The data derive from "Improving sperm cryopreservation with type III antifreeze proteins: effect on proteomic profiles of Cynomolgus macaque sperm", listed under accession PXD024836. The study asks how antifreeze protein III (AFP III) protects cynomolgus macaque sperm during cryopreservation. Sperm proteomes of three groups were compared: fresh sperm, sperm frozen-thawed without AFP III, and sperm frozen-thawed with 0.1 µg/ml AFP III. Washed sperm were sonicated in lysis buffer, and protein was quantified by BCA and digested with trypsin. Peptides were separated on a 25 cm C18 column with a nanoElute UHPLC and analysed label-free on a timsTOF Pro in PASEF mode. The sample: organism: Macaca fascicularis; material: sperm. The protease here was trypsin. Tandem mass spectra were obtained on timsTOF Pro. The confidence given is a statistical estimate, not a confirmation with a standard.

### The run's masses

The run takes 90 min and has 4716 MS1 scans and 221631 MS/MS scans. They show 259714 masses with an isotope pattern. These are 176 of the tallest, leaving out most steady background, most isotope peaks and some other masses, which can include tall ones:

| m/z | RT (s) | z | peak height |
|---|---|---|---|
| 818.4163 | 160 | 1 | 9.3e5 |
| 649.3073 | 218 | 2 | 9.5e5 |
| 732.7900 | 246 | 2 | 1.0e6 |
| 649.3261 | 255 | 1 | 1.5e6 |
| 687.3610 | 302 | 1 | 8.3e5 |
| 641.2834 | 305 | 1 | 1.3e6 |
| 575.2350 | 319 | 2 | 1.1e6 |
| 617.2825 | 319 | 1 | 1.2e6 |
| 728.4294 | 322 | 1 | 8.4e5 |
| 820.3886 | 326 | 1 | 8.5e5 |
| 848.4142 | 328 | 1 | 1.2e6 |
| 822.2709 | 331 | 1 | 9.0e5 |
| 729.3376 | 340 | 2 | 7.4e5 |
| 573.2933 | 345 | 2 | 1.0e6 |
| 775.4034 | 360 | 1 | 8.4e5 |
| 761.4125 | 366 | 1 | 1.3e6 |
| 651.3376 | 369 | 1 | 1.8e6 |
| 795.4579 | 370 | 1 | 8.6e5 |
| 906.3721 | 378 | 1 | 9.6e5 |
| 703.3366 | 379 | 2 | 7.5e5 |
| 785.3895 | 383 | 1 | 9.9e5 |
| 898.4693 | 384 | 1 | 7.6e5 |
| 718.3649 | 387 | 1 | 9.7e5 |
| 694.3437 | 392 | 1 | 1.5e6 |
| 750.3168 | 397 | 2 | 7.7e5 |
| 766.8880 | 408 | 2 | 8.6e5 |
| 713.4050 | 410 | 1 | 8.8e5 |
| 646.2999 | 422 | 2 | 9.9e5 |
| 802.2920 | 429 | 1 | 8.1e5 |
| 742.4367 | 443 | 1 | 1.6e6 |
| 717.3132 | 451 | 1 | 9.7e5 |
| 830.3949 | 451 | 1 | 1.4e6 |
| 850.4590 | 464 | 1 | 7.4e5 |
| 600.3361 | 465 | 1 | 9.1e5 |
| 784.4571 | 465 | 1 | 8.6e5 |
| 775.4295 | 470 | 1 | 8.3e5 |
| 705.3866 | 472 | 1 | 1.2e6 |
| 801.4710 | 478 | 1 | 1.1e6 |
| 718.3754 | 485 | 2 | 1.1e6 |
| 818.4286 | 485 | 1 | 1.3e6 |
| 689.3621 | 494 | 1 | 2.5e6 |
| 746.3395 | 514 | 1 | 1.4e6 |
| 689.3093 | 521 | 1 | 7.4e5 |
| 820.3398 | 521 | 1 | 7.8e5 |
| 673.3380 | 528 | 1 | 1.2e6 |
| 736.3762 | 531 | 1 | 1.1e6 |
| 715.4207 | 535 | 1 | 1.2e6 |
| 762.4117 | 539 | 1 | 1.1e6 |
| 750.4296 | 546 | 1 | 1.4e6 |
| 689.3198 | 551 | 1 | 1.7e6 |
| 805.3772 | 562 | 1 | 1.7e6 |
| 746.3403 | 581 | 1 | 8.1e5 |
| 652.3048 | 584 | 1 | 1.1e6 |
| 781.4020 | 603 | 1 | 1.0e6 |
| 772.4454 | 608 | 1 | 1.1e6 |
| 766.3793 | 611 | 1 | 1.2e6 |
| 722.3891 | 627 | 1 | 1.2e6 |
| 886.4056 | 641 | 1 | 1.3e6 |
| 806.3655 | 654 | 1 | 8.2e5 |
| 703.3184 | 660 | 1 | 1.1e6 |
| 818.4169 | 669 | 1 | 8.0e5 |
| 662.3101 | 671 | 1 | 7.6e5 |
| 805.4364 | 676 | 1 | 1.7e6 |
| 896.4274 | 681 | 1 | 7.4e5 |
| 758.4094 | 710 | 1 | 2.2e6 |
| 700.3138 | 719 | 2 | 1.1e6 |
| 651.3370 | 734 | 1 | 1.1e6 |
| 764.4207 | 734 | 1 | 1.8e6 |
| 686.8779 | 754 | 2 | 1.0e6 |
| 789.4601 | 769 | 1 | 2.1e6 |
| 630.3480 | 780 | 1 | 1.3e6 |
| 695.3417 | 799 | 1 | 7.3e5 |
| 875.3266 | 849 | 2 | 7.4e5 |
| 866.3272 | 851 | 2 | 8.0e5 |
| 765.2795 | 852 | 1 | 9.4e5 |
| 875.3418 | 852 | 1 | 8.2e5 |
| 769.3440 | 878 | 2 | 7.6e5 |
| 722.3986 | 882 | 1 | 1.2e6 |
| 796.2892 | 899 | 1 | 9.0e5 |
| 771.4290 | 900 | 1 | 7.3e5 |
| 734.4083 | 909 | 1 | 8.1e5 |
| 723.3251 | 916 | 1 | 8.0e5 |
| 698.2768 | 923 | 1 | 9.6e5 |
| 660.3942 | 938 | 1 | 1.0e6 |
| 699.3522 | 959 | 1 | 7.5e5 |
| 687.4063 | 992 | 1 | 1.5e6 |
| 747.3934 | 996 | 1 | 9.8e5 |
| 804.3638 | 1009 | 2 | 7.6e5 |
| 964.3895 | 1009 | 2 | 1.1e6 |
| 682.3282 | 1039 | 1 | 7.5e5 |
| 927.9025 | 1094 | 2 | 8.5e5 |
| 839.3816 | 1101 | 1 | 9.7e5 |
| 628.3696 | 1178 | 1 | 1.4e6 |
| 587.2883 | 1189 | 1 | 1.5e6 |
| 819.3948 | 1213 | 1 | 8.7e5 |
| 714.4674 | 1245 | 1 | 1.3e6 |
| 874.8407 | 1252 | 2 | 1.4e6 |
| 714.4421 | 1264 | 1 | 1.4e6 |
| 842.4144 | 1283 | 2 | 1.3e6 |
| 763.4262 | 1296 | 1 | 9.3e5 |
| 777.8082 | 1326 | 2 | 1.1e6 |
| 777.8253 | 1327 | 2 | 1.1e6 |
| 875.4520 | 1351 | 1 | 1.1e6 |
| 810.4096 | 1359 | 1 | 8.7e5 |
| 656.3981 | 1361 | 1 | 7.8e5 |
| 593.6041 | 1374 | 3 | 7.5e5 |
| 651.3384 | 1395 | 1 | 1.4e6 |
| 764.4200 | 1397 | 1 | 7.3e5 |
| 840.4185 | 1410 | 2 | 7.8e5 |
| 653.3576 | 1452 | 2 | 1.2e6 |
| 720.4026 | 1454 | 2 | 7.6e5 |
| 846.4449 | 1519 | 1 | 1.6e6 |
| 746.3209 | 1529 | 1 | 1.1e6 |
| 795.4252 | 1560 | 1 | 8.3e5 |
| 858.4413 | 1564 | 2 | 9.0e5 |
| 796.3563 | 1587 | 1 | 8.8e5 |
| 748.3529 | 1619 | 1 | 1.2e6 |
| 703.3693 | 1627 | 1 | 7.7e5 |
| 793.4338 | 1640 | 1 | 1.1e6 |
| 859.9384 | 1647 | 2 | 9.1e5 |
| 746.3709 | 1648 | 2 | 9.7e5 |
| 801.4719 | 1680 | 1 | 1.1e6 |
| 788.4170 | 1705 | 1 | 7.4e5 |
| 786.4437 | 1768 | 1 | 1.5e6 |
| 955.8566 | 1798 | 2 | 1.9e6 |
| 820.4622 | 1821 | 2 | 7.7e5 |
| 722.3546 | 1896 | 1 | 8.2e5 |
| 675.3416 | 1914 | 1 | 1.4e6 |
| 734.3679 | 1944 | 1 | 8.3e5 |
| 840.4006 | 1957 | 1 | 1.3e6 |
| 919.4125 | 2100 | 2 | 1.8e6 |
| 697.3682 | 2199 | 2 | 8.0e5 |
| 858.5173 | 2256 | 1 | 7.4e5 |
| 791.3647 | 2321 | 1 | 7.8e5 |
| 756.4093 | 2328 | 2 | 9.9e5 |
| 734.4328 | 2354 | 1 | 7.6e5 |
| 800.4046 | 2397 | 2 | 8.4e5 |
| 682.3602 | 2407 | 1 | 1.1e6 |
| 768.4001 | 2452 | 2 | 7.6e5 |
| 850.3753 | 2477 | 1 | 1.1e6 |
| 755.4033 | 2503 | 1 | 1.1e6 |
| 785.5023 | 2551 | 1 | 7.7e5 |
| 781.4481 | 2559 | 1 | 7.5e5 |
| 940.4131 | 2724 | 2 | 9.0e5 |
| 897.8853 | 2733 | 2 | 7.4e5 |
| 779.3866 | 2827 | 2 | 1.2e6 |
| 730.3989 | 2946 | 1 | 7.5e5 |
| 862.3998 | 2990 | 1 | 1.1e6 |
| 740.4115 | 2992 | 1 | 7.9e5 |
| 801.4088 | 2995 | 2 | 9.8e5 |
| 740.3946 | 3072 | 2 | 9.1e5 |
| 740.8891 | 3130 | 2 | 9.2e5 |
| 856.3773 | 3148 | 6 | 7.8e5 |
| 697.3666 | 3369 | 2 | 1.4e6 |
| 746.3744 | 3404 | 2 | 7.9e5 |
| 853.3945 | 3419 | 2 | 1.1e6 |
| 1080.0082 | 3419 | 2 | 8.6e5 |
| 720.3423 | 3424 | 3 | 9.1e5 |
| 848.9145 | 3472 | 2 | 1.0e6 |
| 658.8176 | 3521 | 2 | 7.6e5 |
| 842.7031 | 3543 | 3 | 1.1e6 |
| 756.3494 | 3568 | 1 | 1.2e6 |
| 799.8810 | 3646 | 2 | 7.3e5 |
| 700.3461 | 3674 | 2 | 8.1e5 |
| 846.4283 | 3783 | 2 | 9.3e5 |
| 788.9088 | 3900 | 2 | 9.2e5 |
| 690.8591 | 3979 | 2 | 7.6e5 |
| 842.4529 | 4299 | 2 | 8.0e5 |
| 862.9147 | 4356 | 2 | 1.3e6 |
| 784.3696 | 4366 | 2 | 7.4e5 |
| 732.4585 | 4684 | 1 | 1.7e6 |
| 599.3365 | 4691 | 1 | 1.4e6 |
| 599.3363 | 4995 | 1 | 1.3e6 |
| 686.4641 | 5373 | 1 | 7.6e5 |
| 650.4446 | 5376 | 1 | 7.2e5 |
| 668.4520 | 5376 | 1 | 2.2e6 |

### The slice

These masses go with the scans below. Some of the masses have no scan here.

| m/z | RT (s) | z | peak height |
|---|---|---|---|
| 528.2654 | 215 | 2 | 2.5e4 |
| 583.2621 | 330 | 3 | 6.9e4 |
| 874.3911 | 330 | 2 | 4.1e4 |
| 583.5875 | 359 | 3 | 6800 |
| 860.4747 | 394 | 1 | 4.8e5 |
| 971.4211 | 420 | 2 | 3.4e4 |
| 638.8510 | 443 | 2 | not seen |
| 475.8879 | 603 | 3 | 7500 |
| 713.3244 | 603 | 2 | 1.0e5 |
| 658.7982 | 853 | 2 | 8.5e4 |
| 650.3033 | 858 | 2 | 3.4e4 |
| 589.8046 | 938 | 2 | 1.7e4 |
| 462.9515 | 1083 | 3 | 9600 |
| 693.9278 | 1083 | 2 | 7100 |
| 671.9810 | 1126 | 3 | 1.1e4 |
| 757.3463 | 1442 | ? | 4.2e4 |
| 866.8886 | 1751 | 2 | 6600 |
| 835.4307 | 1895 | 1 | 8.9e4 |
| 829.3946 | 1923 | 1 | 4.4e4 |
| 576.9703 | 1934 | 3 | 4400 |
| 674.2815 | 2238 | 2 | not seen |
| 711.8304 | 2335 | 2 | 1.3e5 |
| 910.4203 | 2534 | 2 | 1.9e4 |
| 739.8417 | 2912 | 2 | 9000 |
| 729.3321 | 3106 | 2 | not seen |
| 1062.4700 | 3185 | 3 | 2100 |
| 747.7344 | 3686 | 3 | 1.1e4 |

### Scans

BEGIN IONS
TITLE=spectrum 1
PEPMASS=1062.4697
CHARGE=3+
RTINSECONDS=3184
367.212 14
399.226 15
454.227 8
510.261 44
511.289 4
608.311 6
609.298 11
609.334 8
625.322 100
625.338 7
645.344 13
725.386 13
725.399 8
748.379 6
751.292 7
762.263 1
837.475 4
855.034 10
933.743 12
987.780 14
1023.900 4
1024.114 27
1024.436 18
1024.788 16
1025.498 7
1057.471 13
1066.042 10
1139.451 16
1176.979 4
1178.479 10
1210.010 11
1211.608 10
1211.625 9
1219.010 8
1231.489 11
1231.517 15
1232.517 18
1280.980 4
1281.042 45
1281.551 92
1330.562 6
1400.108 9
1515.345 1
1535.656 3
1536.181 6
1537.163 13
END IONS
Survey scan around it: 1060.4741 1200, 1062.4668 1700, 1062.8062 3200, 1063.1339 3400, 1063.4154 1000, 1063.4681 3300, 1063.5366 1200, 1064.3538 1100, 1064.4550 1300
What each peak is: y6 at 625.338, y8 at 837.475, b20^2 at 1139.451, b22^2 at 1231.517, b23^2 at 1281.042, b28^2 at 1535.656, y6-NH3 at 608.311, b23^2 iso1 at 1281.551
Candidate: HYYWTSTSGESYDHSSNAGFALVPVGQQP (60%)

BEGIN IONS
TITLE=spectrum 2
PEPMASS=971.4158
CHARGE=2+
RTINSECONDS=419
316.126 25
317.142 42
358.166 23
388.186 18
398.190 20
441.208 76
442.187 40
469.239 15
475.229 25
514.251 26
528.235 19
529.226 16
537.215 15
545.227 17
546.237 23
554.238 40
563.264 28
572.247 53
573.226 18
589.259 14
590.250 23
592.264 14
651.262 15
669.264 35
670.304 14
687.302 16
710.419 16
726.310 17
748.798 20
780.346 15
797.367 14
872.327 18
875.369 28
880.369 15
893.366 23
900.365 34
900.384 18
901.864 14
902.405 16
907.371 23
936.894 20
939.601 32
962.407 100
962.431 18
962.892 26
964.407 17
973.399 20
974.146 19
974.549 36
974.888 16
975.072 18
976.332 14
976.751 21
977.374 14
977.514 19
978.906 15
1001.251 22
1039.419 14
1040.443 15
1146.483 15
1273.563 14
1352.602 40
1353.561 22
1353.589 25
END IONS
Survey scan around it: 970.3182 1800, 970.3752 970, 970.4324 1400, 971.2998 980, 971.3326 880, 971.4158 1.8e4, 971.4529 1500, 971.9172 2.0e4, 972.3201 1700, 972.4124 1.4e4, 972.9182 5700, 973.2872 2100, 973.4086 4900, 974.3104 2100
What each peak is: y4 at 554.238, y5 at 669.264, y6 at 797.367, y8 at 1040.443, y11 at 1352.602, y15^2 at 900.384, b4 at 358.166, b6 at 590.250, b7 at 687.302, b9 at 902.405, b12 at 1273.563, y4-NH3 at 537.215, y5-H2O at 651.262, y6-NH3 at 780.346, b5-H2O at 441.208, b5-NH3 at 442.187, b6-H2O at 572.247, b6-NH3 at 573.226, p-H2O^2 at 962.431, p-NH3^2 at 962.892, internal SQT at 317.142
Candidate: AASQTMPNTQDKDYEDK (99%)

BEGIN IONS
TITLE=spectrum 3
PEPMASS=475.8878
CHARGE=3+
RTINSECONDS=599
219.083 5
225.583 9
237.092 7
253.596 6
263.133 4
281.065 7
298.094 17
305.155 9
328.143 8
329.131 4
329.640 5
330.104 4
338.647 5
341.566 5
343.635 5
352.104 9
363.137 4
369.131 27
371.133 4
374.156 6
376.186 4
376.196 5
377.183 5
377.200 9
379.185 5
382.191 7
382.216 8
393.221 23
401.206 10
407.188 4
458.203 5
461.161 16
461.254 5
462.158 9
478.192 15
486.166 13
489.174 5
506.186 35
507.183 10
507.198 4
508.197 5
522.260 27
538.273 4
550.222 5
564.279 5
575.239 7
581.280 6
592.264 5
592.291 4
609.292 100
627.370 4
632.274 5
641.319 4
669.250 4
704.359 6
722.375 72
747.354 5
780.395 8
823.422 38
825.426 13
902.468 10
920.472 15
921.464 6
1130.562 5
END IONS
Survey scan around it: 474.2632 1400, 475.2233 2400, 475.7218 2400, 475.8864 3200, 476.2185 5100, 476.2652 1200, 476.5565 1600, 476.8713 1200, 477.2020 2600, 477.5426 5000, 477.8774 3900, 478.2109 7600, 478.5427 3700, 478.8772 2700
What each peak is: y3 at 393.221, y4 at 522.260, y5 at 609.292, y5^2 at 305.155, y6 at 722.375, y7 at 823.422, y8 at 920.472, b2 at 298.094, b3 at 369.131, b4 at 506.186, b4^2 at 253.596, y3-NH3 at 376.196, y5-NH3 at 592.264, y6-H2O at 704.359, y8-H2O at 902.468, b6-H2O^2 at 343.635, a4 at 478.192
Candidate: C(cam)HAHPTLSEAFR (99%)

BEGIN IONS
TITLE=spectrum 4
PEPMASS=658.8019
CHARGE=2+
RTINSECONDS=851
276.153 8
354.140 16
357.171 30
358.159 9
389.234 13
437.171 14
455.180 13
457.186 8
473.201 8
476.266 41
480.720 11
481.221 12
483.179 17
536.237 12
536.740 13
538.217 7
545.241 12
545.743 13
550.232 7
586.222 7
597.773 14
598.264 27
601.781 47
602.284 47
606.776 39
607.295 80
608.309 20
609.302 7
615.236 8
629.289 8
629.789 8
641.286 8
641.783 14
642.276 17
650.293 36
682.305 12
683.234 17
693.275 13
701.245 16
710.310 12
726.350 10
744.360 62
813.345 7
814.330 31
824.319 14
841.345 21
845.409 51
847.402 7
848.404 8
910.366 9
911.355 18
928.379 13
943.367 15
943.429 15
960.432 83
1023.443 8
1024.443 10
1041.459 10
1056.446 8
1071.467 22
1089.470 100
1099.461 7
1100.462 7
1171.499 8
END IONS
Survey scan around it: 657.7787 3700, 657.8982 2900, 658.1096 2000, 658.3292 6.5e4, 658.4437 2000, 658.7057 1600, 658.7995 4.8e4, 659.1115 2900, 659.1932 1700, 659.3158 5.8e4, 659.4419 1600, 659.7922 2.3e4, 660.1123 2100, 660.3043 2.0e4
What each peak is: y2 at 276.153, y3 at 389.234, y4 at 476.266, y5 at 607.295, y6 at 744.360, y7 at 845.409, y8 at 960.432, y8^2 at 480.720, y9 at 1089.470, y9^2 at 545.241, y10^2 at 601.781, b3 at 357.171, b6 at 710.310, b7 at 841.345, b8 at 928.379, b9 at 1041.459, y6-H2O at 726.350, y9-H2O at 1071.467, y9-H2O^2 at 536.237, b6-NH3 at 693.275, b7-NH3 at 824.319, b8-H2O at 910.366, b8-NH3 at 911.355, b9-H2O at 1023.443, b9-NH3 at 1024.443, a6 at 682.305, a7 at 813.345, p-NH3^2 at 650.293, internal DTH at 354.140, internal LED at 358.159, internal EDTH at 483.179, y8^2 iso1 at 481.221, y9-H2O^2 iso1 at 536.740, y9^2 iso1 at 545.743, y10^2 iso1 at 602.284
Candidate: NLEDTHMSLEK (99%)

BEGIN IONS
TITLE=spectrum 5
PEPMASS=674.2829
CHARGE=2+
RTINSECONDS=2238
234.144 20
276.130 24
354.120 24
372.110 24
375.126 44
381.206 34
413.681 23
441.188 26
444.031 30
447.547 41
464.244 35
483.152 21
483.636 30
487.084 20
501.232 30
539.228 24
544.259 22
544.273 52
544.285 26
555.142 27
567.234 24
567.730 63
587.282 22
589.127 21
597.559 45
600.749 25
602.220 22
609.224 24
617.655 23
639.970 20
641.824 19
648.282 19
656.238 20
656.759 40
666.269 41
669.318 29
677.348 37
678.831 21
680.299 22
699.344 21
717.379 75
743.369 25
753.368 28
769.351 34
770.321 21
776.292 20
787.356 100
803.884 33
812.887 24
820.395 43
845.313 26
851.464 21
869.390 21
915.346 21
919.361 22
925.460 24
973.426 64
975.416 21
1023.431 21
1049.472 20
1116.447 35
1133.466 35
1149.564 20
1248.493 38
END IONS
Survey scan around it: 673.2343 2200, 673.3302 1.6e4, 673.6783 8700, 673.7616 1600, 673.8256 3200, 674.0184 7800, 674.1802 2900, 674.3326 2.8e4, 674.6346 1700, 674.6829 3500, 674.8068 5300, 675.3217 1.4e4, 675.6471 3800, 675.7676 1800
What each peak is: y2 at 234.144, y3 at 381.206, y4 at 544.273, y6 at 787.356, y7 at 973.426, y8 at 1133.466, y8^2 at 567.234, y9 at 1248.493, b3 at 375.126, y6-H2O at 769.351, y6-NH3 at 770.321, y8-NH3 at 1116.447
Candidate: VDC(cam)WNEYFSK (99%)

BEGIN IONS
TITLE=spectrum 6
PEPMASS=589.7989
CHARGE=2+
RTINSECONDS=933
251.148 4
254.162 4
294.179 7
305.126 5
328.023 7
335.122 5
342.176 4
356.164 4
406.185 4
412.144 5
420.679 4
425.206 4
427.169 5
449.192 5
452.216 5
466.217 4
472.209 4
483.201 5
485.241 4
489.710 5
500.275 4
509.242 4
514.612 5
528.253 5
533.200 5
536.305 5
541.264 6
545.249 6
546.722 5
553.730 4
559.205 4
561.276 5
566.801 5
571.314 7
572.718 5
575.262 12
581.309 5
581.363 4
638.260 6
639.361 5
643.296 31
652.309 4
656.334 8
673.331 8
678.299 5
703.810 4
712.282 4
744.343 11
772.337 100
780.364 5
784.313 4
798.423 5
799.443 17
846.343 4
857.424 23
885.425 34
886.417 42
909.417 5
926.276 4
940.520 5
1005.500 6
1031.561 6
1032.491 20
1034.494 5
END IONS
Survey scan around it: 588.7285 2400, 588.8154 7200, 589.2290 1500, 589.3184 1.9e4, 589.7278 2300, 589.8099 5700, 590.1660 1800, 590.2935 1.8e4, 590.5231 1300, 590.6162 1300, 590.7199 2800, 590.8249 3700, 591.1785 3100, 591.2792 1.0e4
What each peak is: y2 at 294.179, y4 at 536.305, y6 at 780.364, y7 at 909.417, b5 at 643.296, b6 at 772.337, b7 at 885.425, b8 at 1032.491, a6 at 744.343, a7 at 857.424
Candidate: LREEDEIFK (99%)

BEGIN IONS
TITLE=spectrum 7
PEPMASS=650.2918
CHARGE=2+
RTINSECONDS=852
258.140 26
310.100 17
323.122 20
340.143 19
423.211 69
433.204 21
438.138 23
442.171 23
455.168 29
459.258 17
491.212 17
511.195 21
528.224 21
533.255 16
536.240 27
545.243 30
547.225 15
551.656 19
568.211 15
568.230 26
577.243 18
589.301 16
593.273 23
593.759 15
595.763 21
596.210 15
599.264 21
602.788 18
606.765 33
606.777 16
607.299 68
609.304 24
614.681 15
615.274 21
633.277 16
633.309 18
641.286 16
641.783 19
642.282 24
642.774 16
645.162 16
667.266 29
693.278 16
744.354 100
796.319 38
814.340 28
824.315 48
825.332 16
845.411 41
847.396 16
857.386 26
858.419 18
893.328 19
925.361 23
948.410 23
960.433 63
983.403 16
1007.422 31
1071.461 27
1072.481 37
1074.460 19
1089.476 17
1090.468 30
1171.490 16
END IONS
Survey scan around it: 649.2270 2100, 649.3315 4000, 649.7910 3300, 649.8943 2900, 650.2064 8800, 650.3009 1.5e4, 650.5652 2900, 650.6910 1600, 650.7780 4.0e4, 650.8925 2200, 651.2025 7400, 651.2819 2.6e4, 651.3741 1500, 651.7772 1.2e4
Compared with scan 4, the neutral mass is about 17.02 Da lighter. The peaks in common include scan 4's y5, y6, y7, y8, y9 and y9^2. Moved by the same mass: that scan's b3 to 340.143, b6 to 693.278, b7 to 824.315.
What each peak is: y5 at 607.299, y6 at 744.354, y7 at 845.411, y7^2 at 423.211, y8 at 960.433, y9 at 1089.476, y9^2 at 545.243, b3 at 340.143, b4 at 455.168, b6 at 693.278, b7 at 824.315, b10^2 at 577.243, y2-H2O at 258.140, y5-H2O at 589.301, y9-H2O at 1071.461, y9-H2O^2 at 536.240, y10-NH3^2 at 593.273, b3-NH3 at 323.122, b8-H2O at 893.328, b10-H2O^2 at 568.230, a7 at 796.319, p-H2O^2 at 641.286, p-NH3^2 at 641.783, p-NH3^2 iso1 at 642.282
Candidate: N(-nh3)LEDTHMSLEK (65%)

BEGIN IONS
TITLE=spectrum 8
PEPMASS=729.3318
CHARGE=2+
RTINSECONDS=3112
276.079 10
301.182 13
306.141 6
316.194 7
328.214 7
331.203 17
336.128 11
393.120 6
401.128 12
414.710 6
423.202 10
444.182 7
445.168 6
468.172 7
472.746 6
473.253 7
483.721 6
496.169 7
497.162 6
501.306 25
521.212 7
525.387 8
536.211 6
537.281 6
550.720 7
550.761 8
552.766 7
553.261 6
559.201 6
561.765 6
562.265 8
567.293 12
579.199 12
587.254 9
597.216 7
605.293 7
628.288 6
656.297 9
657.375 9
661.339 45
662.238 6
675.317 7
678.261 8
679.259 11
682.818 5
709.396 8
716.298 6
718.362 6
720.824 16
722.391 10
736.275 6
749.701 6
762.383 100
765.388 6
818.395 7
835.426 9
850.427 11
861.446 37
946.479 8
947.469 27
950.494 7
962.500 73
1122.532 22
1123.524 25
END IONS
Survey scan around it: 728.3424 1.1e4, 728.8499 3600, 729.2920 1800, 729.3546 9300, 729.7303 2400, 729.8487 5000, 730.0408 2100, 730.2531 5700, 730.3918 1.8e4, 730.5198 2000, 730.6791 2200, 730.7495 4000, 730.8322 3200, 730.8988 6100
What each peak is: y3 at 331.203, y5 at 501.306, y6 at 661.339, y7 at 762.383, y8 at 861.446, y9 at 962.500, y10 at 1122.532, y10^2 at 561.765, b3 at 336.128, b4 at 496.169, b5 at 597.216, y9-H2O^2 at 472.746, y9-NH3^2 at 473.253, y10-H2O^2 at 552.766, y10-NH3^2 at 553.261, b5-H2O at 579.199, b6-H2O at 678.261, p-NH3^2 at 720.824, internal MC(cam)T at 393.120, y10^2 iso1 at 562.265
Candidate: FGMC(cam)TVTC(cam)GIGVR (99%)

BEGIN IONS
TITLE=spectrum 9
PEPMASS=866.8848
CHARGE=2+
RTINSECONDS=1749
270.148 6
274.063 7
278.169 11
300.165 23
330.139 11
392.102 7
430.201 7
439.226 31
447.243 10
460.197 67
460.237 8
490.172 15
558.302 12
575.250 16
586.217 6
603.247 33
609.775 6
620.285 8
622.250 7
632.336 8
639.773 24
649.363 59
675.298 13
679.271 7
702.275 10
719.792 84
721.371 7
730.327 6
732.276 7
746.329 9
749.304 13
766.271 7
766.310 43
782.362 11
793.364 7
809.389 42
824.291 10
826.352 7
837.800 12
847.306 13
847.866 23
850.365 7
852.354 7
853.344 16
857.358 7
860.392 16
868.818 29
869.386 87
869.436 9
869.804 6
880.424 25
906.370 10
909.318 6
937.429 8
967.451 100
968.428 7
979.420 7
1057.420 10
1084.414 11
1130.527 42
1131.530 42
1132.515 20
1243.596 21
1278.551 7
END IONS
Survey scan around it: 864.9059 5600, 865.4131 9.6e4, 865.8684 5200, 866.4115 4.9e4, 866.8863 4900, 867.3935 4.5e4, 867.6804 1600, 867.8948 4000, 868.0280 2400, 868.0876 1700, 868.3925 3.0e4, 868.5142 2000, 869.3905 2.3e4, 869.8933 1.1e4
What each peak is: y3 at 439.226, y5 at 649.363, y6 at 809.389, y7 at 880.424, y8 at 967.451, y9 at 1130.527, y10 at 1243.596, b4 at 330.139, b5 at 490.172, b6 at 603.247, b7 at 766.310, b8 at 853.344, b10 at 1084.414, y5-NH3 at 632.336, b6-NH3 at 586.217, b9-H2O at 906.370, y9 iso1 at 1131.530
Candidate: SGGQC(cam)LYSAC(cam)PIYTR (99%)

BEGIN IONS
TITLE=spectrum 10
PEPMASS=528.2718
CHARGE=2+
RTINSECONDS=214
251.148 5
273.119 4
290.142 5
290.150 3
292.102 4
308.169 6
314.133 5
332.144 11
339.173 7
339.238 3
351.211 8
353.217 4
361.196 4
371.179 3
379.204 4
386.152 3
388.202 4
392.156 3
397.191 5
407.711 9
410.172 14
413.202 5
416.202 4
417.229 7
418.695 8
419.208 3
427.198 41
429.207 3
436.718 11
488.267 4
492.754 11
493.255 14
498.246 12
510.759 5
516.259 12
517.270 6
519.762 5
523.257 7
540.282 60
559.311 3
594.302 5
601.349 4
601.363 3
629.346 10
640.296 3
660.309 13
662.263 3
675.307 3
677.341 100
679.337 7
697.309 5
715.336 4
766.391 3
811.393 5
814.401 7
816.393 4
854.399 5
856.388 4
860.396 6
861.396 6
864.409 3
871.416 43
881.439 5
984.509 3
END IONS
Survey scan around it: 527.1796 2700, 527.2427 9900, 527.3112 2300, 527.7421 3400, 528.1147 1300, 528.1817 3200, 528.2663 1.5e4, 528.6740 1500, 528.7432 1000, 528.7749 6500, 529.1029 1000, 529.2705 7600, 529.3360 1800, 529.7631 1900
What each peak is: y2 at 290.142, y3 at 427.198, y4 at 540.282, y5 at 677.341, y5^2 at 339.173, y6 at 814.401, y7 at 871.416, y8 at 984.509, y8^2 at 492.754, b4 at 379.204, b5 at 516.259, b6 at 629.346, b8 at 881.439, y2-NH3 at 273.119, y3-NH3 at 410.172, y4-NH3 at 523.257, y5-NH3 at 660.309, y7-NH3 at 854.399, b4-H2O at 361.196, b5-H2O at 498.246, a4 at 351.211, a5 at 488.267, a6 at 601.349, p-NH3^2 at 519.762, internal HI at 251.148, internal IGH at 308.169, internal GHH at 332.144, internal HHI at 388.202
Candidate: AIGHHIHDR (99%)

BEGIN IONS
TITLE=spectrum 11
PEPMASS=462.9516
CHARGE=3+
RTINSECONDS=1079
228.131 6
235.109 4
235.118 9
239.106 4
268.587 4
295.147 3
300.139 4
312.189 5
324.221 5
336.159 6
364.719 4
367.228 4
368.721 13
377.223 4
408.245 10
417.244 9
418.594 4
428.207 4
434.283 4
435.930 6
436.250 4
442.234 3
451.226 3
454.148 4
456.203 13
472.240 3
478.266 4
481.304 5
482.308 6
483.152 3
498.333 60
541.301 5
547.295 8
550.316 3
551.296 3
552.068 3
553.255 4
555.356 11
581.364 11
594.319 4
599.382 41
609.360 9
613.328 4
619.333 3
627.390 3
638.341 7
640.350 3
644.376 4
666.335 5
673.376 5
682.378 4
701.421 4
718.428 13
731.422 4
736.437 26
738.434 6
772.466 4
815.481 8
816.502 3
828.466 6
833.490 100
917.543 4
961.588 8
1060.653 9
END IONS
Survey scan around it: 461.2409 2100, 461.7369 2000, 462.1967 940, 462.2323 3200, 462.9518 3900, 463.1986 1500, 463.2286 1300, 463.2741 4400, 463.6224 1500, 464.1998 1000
What each peak is: y4 at 498.333, y5 at 599.382, y6 at 736.437, y6^2 at 368.721, y7 at 833.490, y7^2 at 417.244, y8 at 961.588, y8^2 at 481.304, y9 at 1060.653, b2 at 228.131, y5-H2O at 581.364, y6-H2O at 718.428, y7-H2O at 815.481, y7-H2O^2 at 408.245, b8-H2O^2 at 436.250, internal PH at 235.118, internal TPL at 312.189
Candidate: VQVVKPHTPLIR (99%)

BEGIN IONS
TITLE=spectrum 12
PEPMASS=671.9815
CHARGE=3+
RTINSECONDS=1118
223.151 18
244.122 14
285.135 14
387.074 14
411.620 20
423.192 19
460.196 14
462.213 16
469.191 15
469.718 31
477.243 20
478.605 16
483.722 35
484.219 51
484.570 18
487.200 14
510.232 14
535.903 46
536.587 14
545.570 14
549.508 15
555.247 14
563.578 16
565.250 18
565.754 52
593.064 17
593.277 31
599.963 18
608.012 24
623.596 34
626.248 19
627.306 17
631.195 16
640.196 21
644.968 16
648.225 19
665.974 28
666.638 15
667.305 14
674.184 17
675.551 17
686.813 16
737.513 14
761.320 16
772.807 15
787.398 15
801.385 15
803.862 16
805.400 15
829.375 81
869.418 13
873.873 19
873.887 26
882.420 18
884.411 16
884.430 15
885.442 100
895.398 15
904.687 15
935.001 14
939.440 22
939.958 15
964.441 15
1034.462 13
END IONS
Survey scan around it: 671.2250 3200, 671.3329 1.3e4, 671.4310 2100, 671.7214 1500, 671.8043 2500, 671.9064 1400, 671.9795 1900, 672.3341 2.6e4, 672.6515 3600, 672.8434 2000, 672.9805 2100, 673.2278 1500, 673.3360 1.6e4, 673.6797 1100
What each peak is: no ion series assigned
Candidate: no reliable match

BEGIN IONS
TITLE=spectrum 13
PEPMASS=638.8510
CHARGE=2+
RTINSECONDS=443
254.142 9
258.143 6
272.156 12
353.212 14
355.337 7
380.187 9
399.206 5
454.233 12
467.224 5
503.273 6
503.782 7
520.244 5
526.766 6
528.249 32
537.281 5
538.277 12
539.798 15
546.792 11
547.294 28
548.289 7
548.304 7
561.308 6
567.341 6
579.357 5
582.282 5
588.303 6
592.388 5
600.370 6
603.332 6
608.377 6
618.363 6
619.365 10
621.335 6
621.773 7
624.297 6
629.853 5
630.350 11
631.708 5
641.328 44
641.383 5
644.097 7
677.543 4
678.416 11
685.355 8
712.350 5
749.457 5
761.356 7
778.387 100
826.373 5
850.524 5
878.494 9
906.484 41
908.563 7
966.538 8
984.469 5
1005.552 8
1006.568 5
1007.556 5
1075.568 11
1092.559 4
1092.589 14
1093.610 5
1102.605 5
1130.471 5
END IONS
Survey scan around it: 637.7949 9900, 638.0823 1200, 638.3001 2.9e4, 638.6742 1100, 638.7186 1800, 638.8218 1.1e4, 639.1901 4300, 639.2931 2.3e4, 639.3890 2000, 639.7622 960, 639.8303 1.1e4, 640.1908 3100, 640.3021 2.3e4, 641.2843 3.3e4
What each peak is: y3 at 399.206, y4 at 528.249, y5 at 641.328, y6 at 778.387, y7 at 906.484, y8 at 1005.552, y8^2 at 503.273, y9 at 1092.589, y9^2 at 546.792, y10^2 at 603.332, b3 at 272.156, b7 at 749.457, b8 at 878.494, b10 at 1102.605, y5-NH3 at 624.297, y6-NH3 at 761.356, y9-NH3 at 1075.568, y9-NH3^2 at 538.277, b3-H2O at 254.142, b4-H2O at 353.212, b6-H2O at 618.363, b6-NH3 at 619.365, p-H2O^2 at 629.853, p-NH3^2 at 630.350, internal HLE at 380.187
Candidate: ALSVKHLESHR (99%)

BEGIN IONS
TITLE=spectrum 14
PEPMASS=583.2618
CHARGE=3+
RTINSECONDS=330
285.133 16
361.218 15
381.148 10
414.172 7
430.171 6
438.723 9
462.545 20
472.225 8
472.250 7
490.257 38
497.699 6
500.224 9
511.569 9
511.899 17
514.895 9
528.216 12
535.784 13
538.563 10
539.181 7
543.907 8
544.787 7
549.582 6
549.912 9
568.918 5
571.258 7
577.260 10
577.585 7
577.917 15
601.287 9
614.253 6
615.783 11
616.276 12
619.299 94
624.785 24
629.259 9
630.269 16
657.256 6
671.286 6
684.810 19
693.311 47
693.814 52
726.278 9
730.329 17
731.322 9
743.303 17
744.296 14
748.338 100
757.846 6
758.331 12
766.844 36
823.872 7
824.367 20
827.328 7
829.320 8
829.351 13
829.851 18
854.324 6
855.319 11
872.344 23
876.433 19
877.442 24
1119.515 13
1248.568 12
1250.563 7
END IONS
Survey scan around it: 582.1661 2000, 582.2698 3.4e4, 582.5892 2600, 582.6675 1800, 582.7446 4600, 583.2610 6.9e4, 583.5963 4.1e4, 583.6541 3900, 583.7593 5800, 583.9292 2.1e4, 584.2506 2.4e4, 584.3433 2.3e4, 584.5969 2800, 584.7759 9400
What each peak is: y3 at 361.218, y4 at 490.257, y5 at 619.299, y6 at 748.338, y7 at 876.433, y7^2 at 438.723, y9 at 1119.515, y10 at 1248.568, y10^2 at 624.785, y11^2 at 693.311, y11^3 at 462.545, y12^2 at 766.844, y12^3 at 511.569, y13^2 at 823.872, y13^3 at 549.582, b4 at 500.224, b5 at 629.259, b6 at 743.303, b7 at 872.344, y4-H2O at 472.250, y5-H2O at 601.287, y6-H2O at 730.329, y6-NH3 at 731.322, y10-H2O^2 at 615.783, y10-NH3^2 at 616.276, y12-H2O^2 at 757.846, y12-NH3^2 at 758.331, b6-NH3 at 726.278, b7-H2O at 854.324, b7-NH3 at 855.319, a4 at 472.225, p-H2O^3 at 577.260, p-NH3^3 at 577.585, internal FH at 285.133, internal HEN at 381.148, internal FHE at 414.172, internal NFHE at 528.216, y13^3 iso1 at 549.912, p-NH3^3 iso1 at 577.917, y11^2 iso1 at 693.814
Candidate: TNFHENEKEEESVR (99%)

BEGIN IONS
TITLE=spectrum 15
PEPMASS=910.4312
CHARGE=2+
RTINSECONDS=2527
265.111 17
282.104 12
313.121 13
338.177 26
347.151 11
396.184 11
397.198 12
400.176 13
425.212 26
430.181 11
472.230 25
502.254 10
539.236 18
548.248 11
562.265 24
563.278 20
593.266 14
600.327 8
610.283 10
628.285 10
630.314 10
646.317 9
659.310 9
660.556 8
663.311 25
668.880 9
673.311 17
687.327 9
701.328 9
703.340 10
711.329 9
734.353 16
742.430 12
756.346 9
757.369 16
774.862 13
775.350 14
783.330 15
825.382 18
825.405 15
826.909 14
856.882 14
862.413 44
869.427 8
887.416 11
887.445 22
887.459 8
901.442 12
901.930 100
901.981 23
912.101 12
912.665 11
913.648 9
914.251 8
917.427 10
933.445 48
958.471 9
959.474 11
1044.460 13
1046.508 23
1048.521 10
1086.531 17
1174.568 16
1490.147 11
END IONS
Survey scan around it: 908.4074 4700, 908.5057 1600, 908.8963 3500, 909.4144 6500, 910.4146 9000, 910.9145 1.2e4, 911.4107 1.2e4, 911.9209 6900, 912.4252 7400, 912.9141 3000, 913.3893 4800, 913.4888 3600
What each peak is: y2 at 338.177, y3 at 425.212, y4 at 562.265, y5 at 663.311, y6 at 734.353, y7 at 862.413, y8 at 933.445, y9 at 1046.508, y10 at 1174.568, y14^2 at 774.862, y15^2 at 825.405, b9 at 887.445, b10 at 958.471, b11 at 1086.531, b7-H2O at 628.285, b8-H2O at 756.346, b9-H2O at 869.427, p-H2O^2 at 901.442, p-NH3^2 at 901.930, internal TGST at 347.151
Candidate: GLTGSTEQIAQATHSYR (90%)

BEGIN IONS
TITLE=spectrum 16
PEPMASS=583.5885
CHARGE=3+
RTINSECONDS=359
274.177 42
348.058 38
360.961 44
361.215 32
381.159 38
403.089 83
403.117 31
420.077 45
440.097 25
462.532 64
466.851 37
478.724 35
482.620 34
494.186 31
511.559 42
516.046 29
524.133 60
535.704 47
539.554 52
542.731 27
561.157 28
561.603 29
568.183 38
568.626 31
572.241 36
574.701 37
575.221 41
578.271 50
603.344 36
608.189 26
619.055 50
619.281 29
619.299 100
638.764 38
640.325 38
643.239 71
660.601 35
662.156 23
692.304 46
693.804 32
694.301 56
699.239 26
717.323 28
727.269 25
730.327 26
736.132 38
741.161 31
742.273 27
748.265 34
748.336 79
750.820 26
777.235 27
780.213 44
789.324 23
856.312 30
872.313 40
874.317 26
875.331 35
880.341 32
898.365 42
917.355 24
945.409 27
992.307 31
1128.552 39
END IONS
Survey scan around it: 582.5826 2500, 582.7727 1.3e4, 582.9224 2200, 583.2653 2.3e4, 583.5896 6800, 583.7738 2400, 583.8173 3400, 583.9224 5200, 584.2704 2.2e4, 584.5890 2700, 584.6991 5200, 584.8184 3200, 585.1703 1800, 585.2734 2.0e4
What each peak is: y3 at 361.215, y5 at 619.299, y6 at 748.336, y11^2 at 693.804, y6-H2O at 730.327, b6-NH3 at 727.269, b7-NH3 at 856.312
Candidate: TNFHEN(deam)EKEEESVR (35%); TN(deam)FHENEKEEESVR (15%)

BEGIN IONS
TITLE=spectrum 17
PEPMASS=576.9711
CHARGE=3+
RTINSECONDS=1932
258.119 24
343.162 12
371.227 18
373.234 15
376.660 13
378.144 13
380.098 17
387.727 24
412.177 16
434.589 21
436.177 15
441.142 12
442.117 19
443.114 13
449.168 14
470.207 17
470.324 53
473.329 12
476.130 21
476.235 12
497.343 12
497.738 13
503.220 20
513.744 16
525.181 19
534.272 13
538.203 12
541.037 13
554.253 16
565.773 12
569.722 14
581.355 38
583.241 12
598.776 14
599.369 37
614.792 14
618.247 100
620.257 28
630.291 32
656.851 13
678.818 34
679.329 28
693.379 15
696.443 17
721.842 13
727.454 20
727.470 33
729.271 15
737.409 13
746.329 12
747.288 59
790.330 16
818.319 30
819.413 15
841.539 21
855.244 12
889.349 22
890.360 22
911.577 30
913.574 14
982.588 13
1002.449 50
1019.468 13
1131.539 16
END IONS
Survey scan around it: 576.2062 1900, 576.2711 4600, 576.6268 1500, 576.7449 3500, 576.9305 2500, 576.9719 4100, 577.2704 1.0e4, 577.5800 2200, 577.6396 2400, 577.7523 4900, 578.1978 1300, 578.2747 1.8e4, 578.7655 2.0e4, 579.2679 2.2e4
What each peak is: y4 at 470.324, y5 at 599.369, y6 at 727.470, y8 at 911.577, b7 at 747.288, b8 at 818.319, b9 at 889.349, b10 at 1002.449, b11^2 at 565.773, b12^2 at 630.291, b13^2 at 678.818, y5-H2O at 581.355, b2-H2O at 258.119, b5-H2O at 503.220, b6-H2O at 618.247, b7-H2O at 729.271, a8 at 790.330, internal LKE at 371.227, b9 iso1 at 890.360
Candidate: QFSSADE(-h2o)AALKEPIIK (35%); QFSSAD(-h2o)EAALKEPIIK (25%); QFSS(-h2o)ADEAALKEPIIK (15%); QFS(-h2o)SADEAALKEPIIK (15%)

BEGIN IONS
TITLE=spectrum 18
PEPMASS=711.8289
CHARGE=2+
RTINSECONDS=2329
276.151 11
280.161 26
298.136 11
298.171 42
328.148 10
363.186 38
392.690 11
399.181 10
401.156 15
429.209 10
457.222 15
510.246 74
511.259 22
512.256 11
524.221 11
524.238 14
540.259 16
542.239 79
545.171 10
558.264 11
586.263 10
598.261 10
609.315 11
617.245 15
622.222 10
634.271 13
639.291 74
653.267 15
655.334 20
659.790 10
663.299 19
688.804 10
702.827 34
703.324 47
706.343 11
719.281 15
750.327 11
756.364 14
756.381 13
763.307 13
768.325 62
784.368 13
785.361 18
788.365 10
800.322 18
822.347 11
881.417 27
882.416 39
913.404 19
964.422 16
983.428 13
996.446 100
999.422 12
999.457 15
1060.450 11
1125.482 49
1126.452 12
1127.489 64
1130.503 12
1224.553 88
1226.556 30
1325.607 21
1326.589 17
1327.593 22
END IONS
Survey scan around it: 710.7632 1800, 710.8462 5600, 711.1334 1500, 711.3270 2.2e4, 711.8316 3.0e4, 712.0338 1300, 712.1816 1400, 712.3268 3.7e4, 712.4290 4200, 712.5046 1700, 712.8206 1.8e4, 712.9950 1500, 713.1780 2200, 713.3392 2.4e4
What each peak is: y2 at 276.151, y3 at 363.186, y4 at 510.246, y5 at 639.291, y6 at 768.325, y7 at 881.417, y8 at 996.446, y9 at 1125.482, y10 at 1224.553, y11 at 1325.607, y11^2 at 663.299, b3 at 298.171, b5 at 542.239, b6 at 655.334, b7 at 784.368, b8 at 913.404, y6-H2O at 750.327, b3-H2O at 280.161, b5-H2O at 524.238, a7 at 756.364, p-H2O^2 at 702.827, p-NH3^2 at 703.324, internal VEDL at 457.222
Candidate: PTVEDLEEFSEK (99%)

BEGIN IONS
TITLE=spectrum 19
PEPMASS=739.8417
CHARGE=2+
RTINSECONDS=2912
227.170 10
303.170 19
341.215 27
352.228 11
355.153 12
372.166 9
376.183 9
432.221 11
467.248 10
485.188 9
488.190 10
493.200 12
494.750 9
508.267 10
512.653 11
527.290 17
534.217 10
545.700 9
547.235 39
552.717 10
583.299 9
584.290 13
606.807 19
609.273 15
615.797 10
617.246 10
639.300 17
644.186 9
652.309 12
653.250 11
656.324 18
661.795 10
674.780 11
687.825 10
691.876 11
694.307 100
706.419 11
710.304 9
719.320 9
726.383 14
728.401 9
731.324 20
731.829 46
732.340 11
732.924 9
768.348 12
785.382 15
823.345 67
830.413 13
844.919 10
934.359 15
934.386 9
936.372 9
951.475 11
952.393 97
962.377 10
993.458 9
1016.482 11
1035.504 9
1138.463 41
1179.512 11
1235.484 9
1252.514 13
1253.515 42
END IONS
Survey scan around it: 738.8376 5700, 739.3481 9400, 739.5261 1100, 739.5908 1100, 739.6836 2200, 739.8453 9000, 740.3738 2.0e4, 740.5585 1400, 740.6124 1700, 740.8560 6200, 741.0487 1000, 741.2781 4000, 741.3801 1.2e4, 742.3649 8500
What each peak is: y2 at 303.170, y3 at 432.221, y4 at 547.235, y5 at 694.307, y6 at 823.345, y7 at 952.393, y8 at 1138.463, y9 at 1252.514, b2 at 227.170, b3 at 341.215, b4 at 527.290, b5 at 656.324, b6 at 785.382, y7-H2O at 934.386, y9-NH3 at 1235.484, y10-NH3^2 at 674.780, b5-NH3 at 639.300, b6-NH3 at 768.348, p-NH3^2 at 731.324
Candidate: LLNWEEFDEQR (99%)

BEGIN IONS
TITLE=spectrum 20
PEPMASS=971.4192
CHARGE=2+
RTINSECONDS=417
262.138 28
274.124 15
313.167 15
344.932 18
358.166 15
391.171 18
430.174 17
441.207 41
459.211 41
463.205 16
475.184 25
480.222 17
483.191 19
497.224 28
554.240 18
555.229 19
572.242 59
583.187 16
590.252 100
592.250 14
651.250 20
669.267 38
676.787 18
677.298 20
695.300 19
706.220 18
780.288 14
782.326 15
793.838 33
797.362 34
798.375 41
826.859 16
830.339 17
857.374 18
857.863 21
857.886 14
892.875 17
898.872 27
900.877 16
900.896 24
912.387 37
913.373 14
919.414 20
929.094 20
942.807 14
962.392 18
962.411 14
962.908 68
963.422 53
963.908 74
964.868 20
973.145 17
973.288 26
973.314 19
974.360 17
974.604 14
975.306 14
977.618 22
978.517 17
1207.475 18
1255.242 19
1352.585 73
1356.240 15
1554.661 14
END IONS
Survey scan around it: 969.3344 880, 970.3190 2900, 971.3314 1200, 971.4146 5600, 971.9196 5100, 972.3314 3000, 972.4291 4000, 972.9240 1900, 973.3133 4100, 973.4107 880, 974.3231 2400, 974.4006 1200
The same precursor as scan 2 and at about the same time. Shared peaks include scan 2's b4, b6, y4, y5, y6 and y11.
What each peak is: y2 at 262.138, y4 at 554.240, y5 at 669.267, y6 at 797.362, y7 at 912.387, y11 at 1352.585, y11^2 at 676.787, b4 at 358.166, b5 at 459.211, b6 at 590.252, y5-H2O at 651.250, b5-H2O at 441.207, b6-H2O at 572.242, p-H2O^2 at 962.411, p-NH3^2 at 962.908
Candidate: AASQTMPNTQDKDYEDK (99%)

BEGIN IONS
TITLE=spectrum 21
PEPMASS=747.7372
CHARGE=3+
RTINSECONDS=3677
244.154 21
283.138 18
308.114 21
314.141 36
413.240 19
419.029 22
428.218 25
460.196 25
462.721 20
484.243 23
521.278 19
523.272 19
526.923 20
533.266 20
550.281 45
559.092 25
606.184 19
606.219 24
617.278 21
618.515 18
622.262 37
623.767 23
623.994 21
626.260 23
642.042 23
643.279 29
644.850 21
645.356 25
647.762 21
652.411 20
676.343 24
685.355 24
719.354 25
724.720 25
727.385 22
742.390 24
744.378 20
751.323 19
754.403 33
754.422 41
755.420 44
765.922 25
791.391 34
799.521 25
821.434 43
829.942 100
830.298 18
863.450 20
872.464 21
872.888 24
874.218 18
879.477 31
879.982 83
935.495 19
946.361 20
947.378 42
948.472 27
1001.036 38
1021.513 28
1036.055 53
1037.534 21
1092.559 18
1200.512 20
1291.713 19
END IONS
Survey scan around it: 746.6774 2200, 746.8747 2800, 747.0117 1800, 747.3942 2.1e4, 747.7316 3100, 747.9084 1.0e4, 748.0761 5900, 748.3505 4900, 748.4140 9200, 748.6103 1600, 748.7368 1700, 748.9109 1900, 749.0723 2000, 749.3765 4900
What each peak is: y6 at 754.422, y11^2 at 644.850, y13^2 at 765.922, y14^2 at 829.942, y15^2 at 879.477, y18^2 at 1036.055, b5 at 484.243, b14^2 at 744.378, y14-NH3^2 at 821.434, b9-H2O at 935.495, internal ANQ at 314.141, y11^2 iso1 at 645.356
Candidate: AVANQVQIEGLINHPPWNLK (90%)

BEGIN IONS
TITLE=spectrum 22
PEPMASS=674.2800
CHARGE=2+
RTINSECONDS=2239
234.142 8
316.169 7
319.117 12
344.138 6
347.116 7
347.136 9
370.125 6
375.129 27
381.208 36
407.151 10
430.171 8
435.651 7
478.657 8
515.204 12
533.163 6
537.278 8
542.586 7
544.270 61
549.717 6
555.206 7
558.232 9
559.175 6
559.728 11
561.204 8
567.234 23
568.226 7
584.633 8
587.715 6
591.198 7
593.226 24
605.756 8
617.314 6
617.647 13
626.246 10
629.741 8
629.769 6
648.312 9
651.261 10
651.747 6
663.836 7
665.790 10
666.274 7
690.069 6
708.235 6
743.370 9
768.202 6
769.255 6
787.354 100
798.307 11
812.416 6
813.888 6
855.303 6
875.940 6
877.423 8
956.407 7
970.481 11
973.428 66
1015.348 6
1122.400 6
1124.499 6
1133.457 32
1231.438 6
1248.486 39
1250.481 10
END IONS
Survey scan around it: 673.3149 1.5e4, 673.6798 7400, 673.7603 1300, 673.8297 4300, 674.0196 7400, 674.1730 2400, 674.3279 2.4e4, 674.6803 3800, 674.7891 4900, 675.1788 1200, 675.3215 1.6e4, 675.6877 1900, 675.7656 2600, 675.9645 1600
Same precursor as scan 5 and at about the same time. The peaks in common include scan 5's y2, y3, y4, y6, y7, y8, y8^2 and y9.
What each peak is: y2 at 234.142, y3 at 381.208, y4 at 544.270, y6 at 787.354, y7 at 973.428, y8 at 1133.457, y8^2 at 567.234, y9 at 1248.486, b3 at 375.129, b4 at 561.204, y7-NH3 at 956.407, y8-H2O^2 at 558.232, a3 at 347.136, internal C(cam)W-CO at 319.117, internal C(cam)W at 347.116, internal NEY at 407.151, internal WNEY at 593.226
Candidate: VDC(cam)WNEYFSK (99%)

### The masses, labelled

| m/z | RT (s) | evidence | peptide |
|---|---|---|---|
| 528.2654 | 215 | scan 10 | AIGHHIHDR |
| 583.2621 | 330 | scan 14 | TNFHENEKEEESVR |
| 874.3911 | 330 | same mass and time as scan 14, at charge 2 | TNFHENEKEEESVR |
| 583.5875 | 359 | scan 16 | TNFHEN(deam)EKEEESVR (only a guess) |
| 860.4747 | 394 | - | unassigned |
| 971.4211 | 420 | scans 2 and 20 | AASQTMPNTQDKDYEDK |
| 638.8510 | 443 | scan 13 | ALSVKHLESHR |
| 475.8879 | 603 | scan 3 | C(cam)HAHPTLSEAFR |
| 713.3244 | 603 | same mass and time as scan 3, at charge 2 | C(cam)HAHPTLSEAFR |
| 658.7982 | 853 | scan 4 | NLEDTHMSLEK |
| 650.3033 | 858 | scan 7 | N(-nh3)LEDTHMSLEK (uncertain) |
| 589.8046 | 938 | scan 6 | LREEDEIFK |
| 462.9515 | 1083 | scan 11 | VQVVKPHTPLIR |
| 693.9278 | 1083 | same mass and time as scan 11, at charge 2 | VQVVKPHTPLIR |
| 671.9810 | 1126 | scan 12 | unassigned |
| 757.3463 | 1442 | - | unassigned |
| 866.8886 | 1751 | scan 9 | SGGQC(cam)LYSAC(cam)PIYTR |
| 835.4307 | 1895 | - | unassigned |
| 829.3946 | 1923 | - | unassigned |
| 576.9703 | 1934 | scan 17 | QFSSADE(-h2o)AALKEPIIK (site uncertain) |
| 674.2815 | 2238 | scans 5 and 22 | VDC(cam)WNEYFSK |
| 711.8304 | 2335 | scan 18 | PTVEDLEEFSEK |
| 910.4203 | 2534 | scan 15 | GLTGSTEQIAQATHSYR |
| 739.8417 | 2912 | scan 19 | LLNWEEFDEQR |
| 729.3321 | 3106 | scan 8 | FGMC(cam)TVTC(cam)GIGVR |
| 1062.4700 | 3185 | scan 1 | HYYWTSTSGESYDHSSNAGFALVPVGQQP (uncertain) |
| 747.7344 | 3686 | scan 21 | AVANQVQIEGLINHPPWNLK |